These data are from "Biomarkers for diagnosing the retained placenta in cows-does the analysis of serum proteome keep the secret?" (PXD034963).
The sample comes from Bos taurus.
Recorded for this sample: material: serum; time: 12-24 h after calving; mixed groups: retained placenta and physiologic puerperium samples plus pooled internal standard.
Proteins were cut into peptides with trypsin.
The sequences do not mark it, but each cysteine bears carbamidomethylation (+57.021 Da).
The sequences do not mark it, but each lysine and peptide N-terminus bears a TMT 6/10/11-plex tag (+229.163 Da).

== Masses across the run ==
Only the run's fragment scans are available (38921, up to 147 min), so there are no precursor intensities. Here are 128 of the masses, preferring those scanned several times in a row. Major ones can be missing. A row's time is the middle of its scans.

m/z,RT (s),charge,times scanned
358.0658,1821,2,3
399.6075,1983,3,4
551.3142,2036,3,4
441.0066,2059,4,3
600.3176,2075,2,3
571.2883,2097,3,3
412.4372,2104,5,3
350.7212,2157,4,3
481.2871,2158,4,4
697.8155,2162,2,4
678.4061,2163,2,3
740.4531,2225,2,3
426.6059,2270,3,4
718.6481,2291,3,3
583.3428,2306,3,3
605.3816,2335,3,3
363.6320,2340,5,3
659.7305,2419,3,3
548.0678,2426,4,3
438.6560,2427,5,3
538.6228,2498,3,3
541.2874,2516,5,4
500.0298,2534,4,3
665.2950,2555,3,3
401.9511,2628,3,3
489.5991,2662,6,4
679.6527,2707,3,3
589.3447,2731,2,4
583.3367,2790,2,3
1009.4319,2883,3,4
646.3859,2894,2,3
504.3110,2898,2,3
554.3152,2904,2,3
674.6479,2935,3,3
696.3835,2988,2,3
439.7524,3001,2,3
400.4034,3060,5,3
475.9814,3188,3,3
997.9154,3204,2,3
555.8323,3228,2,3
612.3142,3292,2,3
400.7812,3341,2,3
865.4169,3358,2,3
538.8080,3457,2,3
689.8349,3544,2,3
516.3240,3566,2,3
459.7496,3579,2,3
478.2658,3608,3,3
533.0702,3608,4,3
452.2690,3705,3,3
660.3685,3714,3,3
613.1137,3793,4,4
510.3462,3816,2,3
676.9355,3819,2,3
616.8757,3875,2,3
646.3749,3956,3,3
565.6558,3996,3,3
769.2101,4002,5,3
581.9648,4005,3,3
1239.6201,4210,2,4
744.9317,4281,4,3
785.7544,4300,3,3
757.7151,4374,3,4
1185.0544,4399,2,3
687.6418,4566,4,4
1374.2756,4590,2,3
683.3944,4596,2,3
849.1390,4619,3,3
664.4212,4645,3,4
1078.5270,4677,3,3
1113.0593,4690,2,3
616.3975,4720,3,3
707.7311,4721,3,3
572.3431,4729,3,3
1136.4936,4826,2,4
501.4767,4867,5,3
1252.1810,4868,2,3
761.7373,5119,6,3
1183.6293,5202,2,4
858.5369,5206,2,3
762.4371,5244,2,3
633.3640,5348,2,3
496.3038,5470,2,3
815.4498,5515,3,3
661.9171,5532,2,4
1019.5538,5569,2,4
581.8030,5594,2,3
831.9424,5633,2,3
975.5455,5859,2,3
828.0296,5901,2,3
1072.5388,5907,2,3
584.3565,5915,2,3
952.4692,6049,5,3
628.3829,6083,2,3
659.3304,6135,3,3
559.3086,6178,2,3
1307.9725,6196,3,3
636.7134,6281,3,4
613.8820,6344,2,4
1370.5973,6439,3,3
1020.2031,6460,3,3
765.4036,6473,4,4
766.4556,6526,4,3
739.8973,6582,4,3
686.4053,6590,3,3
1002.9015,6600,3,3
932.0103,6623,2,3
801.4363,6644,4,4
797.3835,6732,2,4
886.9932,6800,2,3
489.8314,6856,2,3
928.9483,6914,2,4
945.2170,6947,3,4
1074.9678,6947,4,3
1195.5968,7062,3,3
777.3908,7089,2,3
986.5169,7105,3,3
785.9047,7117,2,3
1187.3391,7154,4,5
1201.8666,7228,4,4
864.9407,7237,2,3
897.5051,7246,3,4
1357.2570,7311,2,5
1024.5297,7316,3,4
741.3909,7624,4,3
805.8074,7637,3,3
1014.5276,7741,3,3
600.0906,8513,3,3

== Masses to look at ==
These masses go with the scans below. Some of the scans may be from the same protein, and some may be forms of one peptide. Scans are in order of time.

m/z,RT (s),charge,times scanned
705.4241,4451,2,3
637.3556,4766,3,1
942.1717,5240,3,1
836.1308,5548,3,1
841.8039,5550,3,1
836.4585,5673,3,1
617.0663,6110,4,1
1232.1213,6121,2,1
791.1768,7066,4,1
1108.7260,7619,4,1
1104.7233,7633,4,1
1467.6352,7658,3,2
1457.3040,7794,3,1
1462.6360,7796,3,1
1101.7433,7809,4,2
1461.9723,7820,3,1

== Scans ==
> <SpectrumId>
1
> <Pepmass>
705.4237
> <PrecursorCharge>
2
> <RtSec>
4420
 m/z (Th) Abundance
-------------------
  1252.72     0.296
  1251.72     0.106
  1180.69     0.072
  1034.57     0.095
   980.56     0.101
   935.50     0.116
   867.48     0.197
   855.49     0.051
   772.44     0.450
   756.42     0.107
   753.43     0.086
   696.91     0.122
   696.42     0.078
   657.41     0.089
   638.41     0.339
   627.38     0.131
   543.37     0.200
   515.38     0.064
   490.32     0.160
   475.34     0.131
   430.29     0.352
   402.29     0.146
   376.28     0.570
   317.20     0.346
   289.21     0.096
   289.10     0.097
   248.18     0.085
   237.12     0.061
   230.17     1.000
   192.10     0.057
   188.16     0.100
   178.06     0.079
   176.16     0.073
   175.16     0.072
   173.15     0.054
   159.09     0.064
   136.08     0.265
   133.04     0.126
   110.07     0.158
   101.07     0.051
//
Best candidate: SLINDYVK [0.99]
From: Serpin A3-1 (SERPINA3-1, Q9TTE1) (or a close relative)
Assignments: Y immonium (136.08) | intact tag (230.17) | a1 (289.21) | b1 (317.20) | y1 (376.28) | a2 (402.29) | b2 (430.29) | y2 (475.34) | a3 (515.38) | b3 (543.37) | y3 (638.41) | b4 (657.41) | precursor-H2O²⁺ (696.42) | precursor-NH3²⁺ (696.91) | y4 (753.43) | b5 (772.44) | y5 (867.48) | b6 (935.50) | y6 (980.56) | b7 (1034.57)

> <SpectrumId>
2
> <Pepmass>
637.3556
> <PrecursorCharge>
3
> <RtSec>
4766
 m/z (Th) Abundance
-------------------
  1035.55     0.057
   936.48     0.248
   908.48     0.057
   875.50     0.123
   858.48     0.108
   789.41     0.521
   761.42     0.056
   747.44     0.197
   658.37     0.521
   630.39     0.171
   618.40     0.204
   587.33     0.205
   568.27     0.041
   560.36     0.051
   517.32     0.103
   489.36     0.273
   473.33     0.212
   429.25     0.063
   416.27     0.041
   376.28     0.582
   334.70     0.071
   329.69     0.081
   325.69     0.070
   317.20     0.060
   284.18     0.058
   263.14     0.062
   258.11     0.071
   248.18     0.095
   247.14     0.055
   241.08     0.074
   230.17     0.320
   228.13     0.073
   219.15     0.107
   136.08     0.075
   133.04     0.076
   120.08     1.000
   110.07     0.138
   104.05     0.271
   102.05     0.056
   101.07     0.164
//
Best candidate: SVGNAMFVQEELK [0.99]
From: Serpin A3-1 (SERPINA3-1, Q9TTE1) (or a close relative)
Assignments: Q immonium (101.07) | E immonium (102.05) | M immonium (104.05) | F immonium (120.08) | FV-CO internal (219.15) | VQ internal (228.13) | intact tag (230.17) | FV internal (247.14) | QE internal (258.11) | b1 (317.20) | y1 (376.28) | b2 (416.27) | y5-H2O²⁺ (429.25) | y2 (489.36) | b4 (587.33) | y3 (618.40) | b5 (658.37) | y4 (747.44) | a6 (761.42) | b6 (789.41) | y5-NH3 (858.48) | y5 (875.50) | a7 (908.48) | b7 (936.48) | b8 (1035.55)

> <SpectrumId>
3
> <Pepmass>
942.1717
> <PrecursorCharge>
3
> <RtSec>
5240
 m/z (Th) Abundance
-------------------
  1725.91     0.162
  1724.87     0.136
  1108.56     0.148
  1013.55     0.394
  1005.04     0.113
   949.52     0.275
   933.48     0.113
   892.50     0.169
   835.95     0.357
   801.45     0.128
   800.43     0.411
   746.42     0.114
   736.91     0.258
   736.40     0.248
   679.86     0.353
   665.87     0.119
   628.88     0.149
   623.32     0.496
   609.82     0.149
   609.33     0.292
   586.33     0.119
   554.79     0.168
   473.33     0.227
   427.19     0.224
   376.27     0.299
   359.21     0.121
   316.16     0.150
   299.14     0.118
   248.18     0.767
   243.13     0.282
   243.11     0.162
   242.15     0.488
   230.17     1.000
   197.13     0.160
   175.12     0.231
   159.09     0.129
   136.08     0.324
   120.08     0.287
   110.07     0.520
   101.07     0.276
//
Best candidate: EIHHSFQHLLQALNQPSNQLQL [0.99]
From: Serpin A3-1 (SERPINA3-1, Q9TTE1) (or a close relative)
Assignments: Q immonium (101.07) | H immonium (110.07) | F immonium (120.08) | intact tag (230.17) | y2-H2O (242.15) | NQ internal (243.11) | y2-NH3 (243.13) | PSN internal (299.14) | b1 (359.21) | b7²⁺ (554.79) | b8²⁺ (623.32) | b9²⁺ (679.86) | b10²⁺ (736.40) | b10²⁺+i (736.91) | b4 (746.42) | b11²⁺ (800.43) | b12²⁺ (835.95) | b13²⁺ (892.50) | b14²⁺ (949.52) | b15-NH3²⁺ (1005.04) | b15²⁺ (1013.55) | b7 (1108.56)

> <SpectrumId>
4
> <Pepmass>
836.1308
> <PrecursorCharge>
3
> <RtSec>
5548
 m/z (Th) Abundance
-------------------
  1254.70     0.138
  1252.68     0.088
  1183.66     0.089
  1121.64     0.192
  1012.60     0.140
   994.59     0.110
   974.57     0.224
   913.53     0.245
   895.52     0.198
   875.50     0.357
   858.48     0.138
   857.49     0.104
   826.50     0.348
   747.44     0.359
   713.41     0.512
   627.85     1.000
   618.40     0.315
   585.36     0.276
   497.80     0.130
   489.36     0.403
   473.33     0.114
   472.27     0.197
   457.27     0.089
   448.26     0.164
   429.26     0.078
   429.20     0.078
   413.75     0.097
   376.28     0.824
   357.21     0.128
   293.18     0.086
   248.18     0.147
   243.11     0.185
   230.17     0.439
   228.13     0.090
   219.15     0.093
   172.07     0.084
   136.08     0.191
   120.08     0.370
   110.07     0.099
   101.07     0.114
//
Relative to scan 2, the neutral mass is about 596.33 Da heavier. The peaks in common include that scan's y1, y2, y3, y4 and y5. Shifted by that mass: that scan's b1 to 913.53 (b6 here), b2 to 1012.60 (b7 here), b4 to 1183.66 (b9 here), b5 to 1254.70 (b10 here).
Best candidate: NQLQLSVGNAMFVQEELK [0.99]
From: Serpin A3-1 (SERPINA3-1, Q9TTE1) (or a close relative)
Assignments: Q immonium (101.07) | F immonium (120.08) | GN internal (172.07) | VQ internal (228.13) | intact tag (230.17) | GNA internal (243.11) | LSVG internal (357.21) | y1 (376.28) | b2 (472.27) | y2 (489.36) | b3 (585.36) | y3 (618.40) | b4 (713.41) | y4 (747.44) | b5 (826.50) | y5-H2O (857.49) | y5-NH3 (858.48) | y5 (875.50) | b6-H2O (895.52) | b6 (913.53) | y6 (974.57) | b7-H2O (994.59) | b7 (1012.60) | y7 (1121.64) | b9 (1183.66) | y8 (1252.68) | b10 (1254.70)

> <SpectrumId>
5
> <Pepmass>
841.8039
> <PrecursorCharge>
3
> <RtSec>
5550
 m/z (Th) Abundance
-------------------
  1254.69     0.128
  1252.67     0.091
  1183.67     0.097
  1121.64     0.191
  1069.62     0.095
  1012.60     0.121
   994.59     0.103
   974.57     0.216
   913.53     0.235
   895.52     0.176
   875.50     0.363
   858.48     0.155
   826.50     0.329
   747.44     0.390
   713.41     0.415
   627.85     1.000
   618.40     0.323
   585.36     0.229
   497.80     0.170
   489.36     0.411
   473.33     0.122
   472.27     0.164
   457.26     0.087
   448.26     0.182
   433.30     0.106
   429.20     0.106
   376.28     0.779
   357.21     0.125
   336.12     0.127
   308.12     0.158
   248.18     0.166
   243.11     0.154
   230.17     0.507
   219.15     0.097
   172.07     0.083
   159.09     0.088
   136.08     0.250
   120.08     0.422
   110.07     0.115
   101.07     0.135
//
Best candidate: NQLQLSVGNAM[Oxidation]FVQEELK via the M+1 peak [0.90]
From: Serpin A3-1 (SERPINA3-1, Q9TTE1) (or a close relative)
Assignments: Q immonium (101.07) | F immonium (120.08) | GN internal (172.07) | intact tag (230.17) | GNA internal (243.11) | LSVG internal (357.21) | y1 (376.28) | b2 (472.27) | y2 (489.36) | b3 (585.36) | y3 (618.40) | b4 (713.41) | y4 (747.44) | b5 (826.50) | y5-NH3 (858.48) | y5 (875.50) | b6-H2O (895.52) | b6 (913.53) | y6 (974.57) | b7-H2O (994.59) | b7 (1012.60) | b8 (1069.62) | y7 (1121.64) | b9 (1183.67) | b10 (1254.69)

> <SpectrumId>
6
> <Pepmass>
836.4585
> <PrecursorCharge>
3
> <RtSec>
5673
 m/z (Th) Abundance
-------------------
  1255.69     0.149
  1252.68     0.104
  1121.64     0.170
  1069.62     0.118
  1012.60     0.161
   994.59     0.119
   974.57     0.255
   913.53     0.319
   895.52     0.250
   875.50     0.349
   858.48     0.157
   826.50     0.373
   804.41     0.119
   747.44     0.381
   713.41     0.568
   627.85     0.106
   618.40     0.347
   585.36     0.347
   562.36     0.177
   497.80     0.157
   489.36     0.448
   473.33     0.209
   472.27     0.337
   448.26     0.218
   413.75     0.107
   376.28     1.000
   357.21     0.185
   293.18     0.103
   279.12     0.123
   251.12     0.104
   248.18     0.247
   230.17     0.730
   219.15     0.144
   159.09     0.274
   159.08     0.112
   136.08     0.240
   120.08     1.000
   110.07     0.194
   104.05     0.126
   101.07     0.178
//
Compared with scan 4, the neutral mass is about 0.98 Da heavier. The peaks in common include that scan's y1, y2, y3, y4, y5, y6, y7 and y8. Moved by the same mass: that scan's b10 to 1255.69.
Best candidate: NQLQLSVGN[Deamidated]AMFVQEELK [0.75] / NQLQLSVGNAMFVQEELK via the M+1 peak [0.20]
The 1 Da shift has two readings: isotope or deamidation.
From: Serpin A3-1 (SERPINA3-1, Q9TTE1) (or a close relative)
Assignments, taking the likeliest candidate: Q immonium (101.07) | M immonium (104.05) | F immonium (120.08) | intact tag (230.17) | MF-CO internal (251.12) | MF internal (279.12) | LSVG internal (357.21) | y1 (376.28) | b2 (472.27) | y2 (489.36) | b3 (585.36) | y3 (618.40) | b4 (713.41) | y4 (747.44) | b5 (826.50) | y5-NH3 (858.48) | y5 (875.50) | b6-H2O (895.52) | b6 (913.53) | y6 (974.57) | b7-H2O (994.59) | b7 (1012.60) | b8 (1069.62) | y7 (1121.64) | y8 (1252.68) | b10 (1255.69)

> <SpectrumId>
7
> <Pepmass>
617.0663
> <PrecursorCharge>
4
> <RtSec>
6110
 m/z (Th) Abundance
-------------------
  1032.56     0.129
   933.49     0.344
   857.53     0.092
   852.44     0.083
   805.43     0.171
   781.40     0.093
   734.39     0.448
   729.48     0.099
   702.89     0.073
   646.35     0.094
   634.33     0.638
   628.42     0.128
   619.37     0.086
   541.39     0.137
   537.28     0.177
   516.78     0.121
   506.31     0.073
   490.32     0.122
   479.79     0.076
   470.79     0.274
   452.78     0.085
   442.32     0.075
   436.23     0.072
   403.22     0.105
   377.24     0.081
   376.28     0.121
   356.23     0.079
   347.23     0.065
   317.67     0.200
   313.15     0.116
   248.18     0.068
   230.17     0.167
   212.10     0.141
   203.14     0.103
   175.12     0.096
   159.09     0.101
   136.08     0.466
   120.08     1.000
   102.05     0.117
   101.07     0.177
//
Best candidate: FIEDAQVLYSSEAFPTNFR via the M+2 peak [0.99]
From: Serpin A3-1 (SERPINA3-1, Q9TTE1) (or a close relative)
Assignments: Q immonium (101.07) | E immonium (102.05) | F immonium (120.08) | Y immonium (136.08) | y1 (175.12) | intact tag (230.17) | PTN internal (313.15) | y5²⁺ (317.67) | b1 (377.24) | y3 (436.23) | b2 (490.32) | y4 (537.28) | b3 (619.37) | y5 (634.33) | b4 (734.39) | y6 (781.40) | b5 (805.43) | y7 (852.44) | b6 (933.49) | b7 (1032.56)

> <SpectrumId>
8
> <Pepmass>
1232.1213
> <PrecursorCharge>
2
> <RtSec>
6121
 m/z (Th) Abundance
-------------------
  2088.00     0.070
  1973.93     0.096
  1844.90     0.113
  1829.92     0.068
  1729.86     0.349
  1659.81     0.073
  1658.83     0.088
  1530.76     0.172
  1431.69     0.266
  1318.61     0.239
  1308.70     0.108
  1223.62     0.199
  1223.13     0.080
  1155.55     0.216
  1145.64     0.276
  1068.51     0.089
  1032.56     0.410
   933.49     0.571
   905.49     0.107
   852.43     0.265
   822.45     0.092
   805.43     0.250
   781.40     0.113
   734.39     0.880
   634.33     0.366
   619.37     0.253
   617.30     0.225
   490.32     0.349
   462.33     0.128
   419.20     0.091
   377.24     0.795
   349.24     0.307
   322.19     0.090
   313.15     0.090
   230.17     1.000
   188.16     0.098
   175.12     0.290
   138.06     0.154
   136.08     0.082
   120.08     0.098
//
Best candidate: FIEDAQVLYSSEAFPTNFR [0.99]
From: Serpin A3-1 (SERPINA3-1, Q9TTE1) (or a close relative)
Assignments: F immonium (120.08) | Y immonium (136.08) | y1 (175.12) | intact tag (230.17) | PTN internal (313.15) | y2 (322.19) | a1 (349.24) | b1 (377.24) | y3-NH3 (419.20) | a2 (462.33) | b2 (490.32) | y5-NH3 (617.30) | b3 (619.37) | y5 (634.33) | b4 (734.39) | y6 (781.40) | b5 (805.43) | y7 (852.43) | a6 (905.49) | b6 (933.49) | b7 (1032.56) | y9 (1068.51) | b8 (1145.64) | y10 (1155.55) | precursor-NH3²⁺ (1223.62) | b9 (1308.70) | y11 (1318.61) | y12 (1431.69) | y13 (1530.76) | y14 (1658.83) | y15 (1729.86) | b14 (1829.92) | y16 (1844.90) | y17 (1973.93)

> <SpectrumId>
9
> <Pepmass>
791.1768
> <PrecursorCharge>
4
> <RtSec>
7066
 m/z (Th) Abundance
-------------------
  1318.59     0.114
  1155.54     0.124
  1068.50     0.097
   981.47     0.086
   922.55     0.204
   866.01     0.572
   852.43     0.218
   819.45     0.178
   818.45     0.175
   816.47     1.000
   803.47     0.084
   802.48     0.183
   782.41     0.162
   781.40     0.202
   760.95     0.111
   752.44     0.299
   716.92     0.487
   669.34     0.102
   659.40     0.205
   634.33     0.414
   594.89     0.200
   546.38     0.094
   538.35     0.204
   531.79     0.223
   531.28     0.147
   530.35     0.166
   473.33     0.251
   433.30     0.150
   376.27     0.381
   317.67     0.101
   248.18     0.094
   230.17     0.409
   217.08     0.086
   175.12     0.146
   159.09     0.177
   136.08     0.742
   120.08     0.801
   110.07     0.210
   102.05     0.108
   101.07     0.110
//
Compared with scan 8, the neutral mass is about 698.45 Da heavier. The peaks in common include that scan's y1, y5, y6, y7, y9, y10 and y11.
Best candidate: LLDKFIEDAQVLYSSEAFPTNFR [0.99]
From: Serpin A3-1 (SERPINA3-1, Q9TTE1) (or a close relative)
Assignments: Q immonium (101.07) | E immonium (102.05) | F immonium (120.08) | Y immonium (136.08) | y1 (175.12) | SE internal (217.08) | intact tag (230.17) | y5²⁺ (317.67) | b5²⁺ (538.35) | b6²⁺ (594.89) | y5 (634.33) | b7²⁺ (659.40) | b8²⁺ (716.92) | b9²⁺ (752.44) | y6 (781.40) | b10²⁺ (816.47) | y7 (852.43) | b11²⁺ (866.01) | b12²⁺ (922.55) | y8 (981.47) | y9 (1068.50) | y10 (1155.54) | y11 (1318.59)

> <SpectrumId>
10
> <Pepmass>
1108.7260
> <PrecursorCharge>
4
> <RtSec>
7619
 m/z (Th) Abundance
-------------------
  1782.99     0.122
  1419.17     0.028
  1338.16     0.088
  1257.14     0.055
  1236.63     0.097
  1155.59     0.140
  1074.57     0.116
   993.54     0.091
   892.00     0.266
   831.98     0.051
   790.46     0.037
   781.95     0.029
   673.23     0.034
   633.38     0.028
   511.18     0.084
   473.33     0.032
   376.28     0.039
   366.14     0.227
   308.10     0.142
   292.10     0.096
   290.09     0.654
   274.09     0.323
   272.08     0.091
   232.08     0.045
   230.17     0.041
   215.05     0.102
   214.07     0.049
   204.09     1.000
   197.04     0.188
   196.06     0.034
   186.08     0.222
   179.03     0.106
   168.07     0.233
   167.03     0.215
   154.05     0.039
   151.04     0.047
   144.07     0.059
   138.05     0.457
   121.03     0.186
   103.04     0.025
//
Best candidate: FN[Glycan:HexNAc4Hex7NeuAc1NeuGc2]LTEIQEK [0.90]
From: Serpin A3-1 (SERPINA3-1, Q9TTE1) (or a close relative)
Assignments: HexNAc fragment (138.05) | HexNAc fragment (144.07) | HexNAc-2H2O (168.07) | HexNAc-H2O (186.08) | HexNAc (204.09) | intact tag (230.17) | NeuAc-H2O (274.09) | NeuGc-H2O (290.09) | NeuAc (292.10) | NeuGc (308.10) | HexHexNAc (366.14) | y1 (376.28) | y3 (633.38) | Y0²⁺ (790.46) | Y1²⁺ (892.00) | Y2²⁺ (993.54) | Y3²⁺ (1074.57) | Y4²⁺ (1155.59) | Y5²⁺ (1236.63) | Y1 (1782.99)

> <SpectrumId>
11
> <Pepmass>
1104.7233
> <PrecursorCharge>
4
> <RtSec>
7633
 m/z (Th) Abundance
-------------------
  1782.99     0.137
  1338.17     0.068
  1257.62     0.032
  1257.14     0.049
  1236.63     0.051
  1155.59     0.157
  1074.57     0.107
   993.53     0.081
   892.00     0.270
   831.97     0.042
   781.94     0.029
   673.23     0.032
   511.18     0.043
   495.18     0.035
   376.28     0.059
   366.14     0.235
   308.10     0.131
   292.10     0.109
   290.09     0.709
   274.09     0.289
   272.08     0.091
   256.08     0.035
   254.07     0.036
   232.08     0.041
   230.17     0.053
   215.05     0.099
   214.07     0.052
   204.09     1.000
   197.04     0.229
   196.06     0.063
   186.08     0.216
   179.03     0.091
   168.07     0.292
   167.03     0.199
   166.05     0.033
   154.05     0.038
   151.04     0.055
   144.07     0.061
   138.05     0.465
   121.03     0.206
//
Best candidate: no confident match

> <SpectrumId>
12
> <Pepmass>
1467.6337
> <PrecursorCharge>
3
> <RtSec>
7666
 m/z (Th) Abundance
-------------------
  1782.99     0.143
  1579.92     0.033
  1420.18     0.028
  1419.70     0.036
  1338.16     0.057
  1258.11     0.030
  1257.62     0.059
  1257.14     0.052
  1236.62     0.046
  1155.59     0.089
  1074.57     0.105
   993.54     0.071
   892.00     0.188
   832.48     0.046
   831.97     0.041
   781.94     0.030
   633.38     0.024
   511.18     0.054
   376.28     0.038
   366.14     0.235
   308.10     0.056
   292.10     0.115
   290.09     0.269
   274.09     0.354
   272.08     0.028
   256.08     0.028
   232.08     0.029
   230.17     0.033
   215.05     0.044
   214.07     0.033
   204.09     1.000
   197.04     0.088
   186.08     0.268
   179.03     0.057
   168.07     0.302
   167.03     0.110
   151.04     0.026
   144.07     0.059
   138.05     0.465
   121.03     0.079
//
Best candidate: FNLTEIQEK carrying about 2821 Da of N-glycan of unsettled composition [0.90]
From: Serpin A3-1 (SERPINA3-1, Q9TTE1) (or a close relative)
Assignments: HexNAc fragment (138.05) | HexNAc fragment (144.07) | HexNAc-2H2O (168.07) | HexNAc-H2O (186.08) | HexNAc (204.09) | intact tag (230.17) | NeuAc-H2O (274.09) | NeuAc (292.10) | HexHexNAc (366.14) | y1 (376.28) | y3 (633.38) | Y1²⁺ (892.00) | Y2²⁺ (993.54) | Y3²⁺ (1074.57) | Y4²⁺ (1155.59) | Y5²⁺ (1236.62) | Y0 (1579.92) | Y1 (1782.99)

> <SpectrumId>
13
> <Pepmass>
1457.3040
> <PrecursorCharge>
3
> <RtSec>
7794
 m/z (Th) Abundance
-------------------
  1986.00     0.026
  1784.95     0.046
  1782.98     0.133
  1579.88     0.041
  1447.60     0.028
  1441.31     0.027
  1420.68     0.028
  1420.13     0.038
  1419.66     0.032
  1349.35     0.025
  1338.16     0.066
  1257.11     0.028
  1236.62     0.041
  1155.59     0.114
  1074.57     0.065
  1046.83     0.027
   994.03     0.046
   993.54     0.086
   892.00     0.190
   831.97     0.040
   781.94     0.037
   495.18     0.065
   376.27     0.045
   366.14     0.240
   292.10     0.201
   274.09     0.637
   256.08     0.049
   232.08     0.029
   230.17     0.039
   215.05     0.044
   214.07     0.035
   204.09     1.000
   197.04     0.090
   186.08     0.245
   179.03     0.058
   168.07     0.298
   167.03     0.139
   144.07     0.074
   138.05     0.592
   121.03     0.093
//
Best candidate: no peptide assigned

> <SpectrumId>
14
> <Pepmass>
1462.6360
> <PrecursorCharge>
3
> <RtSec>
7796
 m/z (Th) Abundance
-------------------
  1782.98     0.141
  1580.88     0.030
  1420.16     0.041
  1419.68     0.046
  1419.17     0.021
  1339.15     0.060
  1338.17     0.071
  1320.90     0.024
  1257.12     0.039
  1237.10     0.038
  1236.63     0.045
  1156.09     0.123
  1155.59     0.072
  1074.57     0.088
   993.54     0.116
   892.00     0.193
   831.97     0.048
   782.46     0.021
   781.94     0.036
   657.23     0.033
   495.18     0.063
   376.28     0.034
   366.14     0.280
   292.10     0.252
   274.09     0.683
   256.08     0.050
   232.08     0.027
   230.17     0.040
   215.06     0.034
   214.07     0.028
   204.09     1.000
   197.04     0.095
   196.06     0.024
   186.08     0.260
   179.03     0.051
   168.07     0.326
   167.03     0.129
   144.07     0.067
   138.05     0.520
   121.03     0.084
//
Best candidate: no reliable match

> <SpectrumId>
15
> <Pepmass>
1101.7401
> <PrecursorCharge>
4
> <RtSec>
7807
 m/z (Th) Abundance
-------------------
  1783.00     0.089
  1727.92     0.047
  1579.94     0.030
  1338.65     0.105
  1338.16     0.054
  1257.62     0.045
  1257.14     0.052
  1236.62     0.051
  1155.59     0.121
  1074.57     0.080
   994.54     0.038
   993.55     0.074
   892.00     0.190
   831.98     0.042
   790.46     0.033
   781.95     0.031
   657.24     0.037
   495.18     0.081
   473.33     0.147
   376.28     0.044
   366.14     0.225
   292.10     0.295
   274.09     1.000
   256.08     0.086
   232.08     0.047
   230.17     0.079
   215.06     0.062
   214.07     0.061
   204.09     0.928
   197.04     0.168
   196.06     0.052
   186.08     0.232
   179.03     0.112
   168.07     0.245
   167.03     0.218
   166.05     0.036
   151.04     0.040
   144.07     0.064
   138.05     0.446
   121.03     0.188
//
Best candidate: none found

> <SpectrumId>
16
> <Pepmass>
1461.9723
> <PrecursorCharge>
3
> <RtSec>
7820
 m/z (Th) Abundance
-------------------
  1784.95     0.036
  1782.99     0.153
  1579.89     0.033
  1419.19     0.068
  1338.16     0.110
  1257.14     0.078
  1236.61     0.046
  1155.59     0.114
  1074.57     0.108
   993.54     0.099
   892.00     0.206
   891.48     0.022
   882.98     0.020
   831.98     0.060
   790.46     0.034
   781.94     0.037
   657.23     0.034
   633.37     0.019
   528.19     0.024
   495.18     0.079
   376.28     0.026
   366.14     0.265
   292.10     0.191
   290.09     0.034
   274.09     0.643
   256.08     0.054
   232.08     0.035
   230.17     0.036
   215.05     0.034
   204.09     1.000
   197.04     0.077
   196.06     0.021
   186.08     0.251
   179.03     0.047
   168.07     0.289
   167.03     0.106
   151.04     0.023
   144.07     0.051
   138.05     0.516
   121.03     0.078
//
Best candidate: FNLTEIQEK, glycosylated (about 2804 Da of glycan, composition uncertain) [0.90]
From: Serpin A3-1 (SERPINA3-1, Q9TTE1) (or a close relative)
Assignments: HexNAc fragment (138.05) | HexNAc fragment (144.07) | HexNAc-2H2O (168.07) | HexNAc-H2O (186.08) | HexNAc (204.09) | intact tag (230.17) | NeuAc-H2O (274.09) | NeuAc (292.10) | HexHexNAc (366.14) | y1 (376.28) | Hex2HexNAc (528.19) | y3 (633.37) | HexHexNAcNeuAc (657.23) | Y0²⁺ (790.46) | Y1²⁺ (892.00) | Y2²⁺ (993.54) | Y3²⁺ (1074.57) | Y4²⁺ (1155.59) | Y5²⁺ (1236.61) | Y0 (1579.89) | Y1 (1782.99)

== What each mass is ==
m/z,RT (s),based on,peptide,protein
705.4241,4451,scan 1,SLINDYVK,SERPINA3-1 (or a close relative)
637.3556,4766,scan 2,SVGNAMFVQEELK,SERPINA3-1 (or a close relative)
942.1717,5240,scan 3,EIHHSFQHLLQALNQPSNQLQL,SERPINA3-1 (or a close relative)
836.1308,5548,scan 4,NQLQLSVGNAMFVQEELK,SERPINA3-1 (or a close relative)
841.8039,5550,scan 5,NQLQLSVGNAM[Oxidation]FVQEELK via the M+1 peak,SERPINA3-1 (or a close relative)
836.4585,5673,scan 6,NQLQLSVGN[Deamidated]AMFVQEELK (uncertain),SERPINA3-1 (or a close relative)
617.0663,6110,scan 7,FIEDAQVLYSSEAFPTNFR via the M+2 peak,SERPINA3-1 (or a close relative)
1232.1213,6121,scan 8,FIEDAQVLYSSEAFPTNFR,SERPINA3-1 (or a close relative)
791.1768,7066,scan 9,LLDKFIEDAQVLYSSEAFPTNFR,SERPINA3-1 (or a close relative)
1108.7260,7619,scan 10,FN[Glycan:HexNAc4Hex7NeuAc1NeuGc2]LTEIQEK,SERPINA3-1 (or a close relative)
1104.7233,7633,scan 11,no label,-
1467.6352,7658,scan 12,"FNLTEIQEK with an N-glycan of about 2821 Da, composition not settled",SERPINA3-1 (or a close relative)
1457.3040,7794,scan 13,no label,-
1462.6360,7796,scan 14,no label,-
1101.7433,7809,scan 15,no label,-
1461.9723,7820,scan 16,"FNLTEIQEK, glycosylated (about 2804 Da of glycan, composition uncertain)",SERPINA3-1 (or a close relative)

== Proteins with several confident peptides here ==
- Scans 1, 2, 3, 4, 5, 6, 7, 8, 9, 10, 12 and 16: 7 peptides of Serpin A3-1 (SERPINA3-1, Q9TTE1). These scans cover residues 99-165 and 172-179 of its 411 residues. Each could also come from a close relative.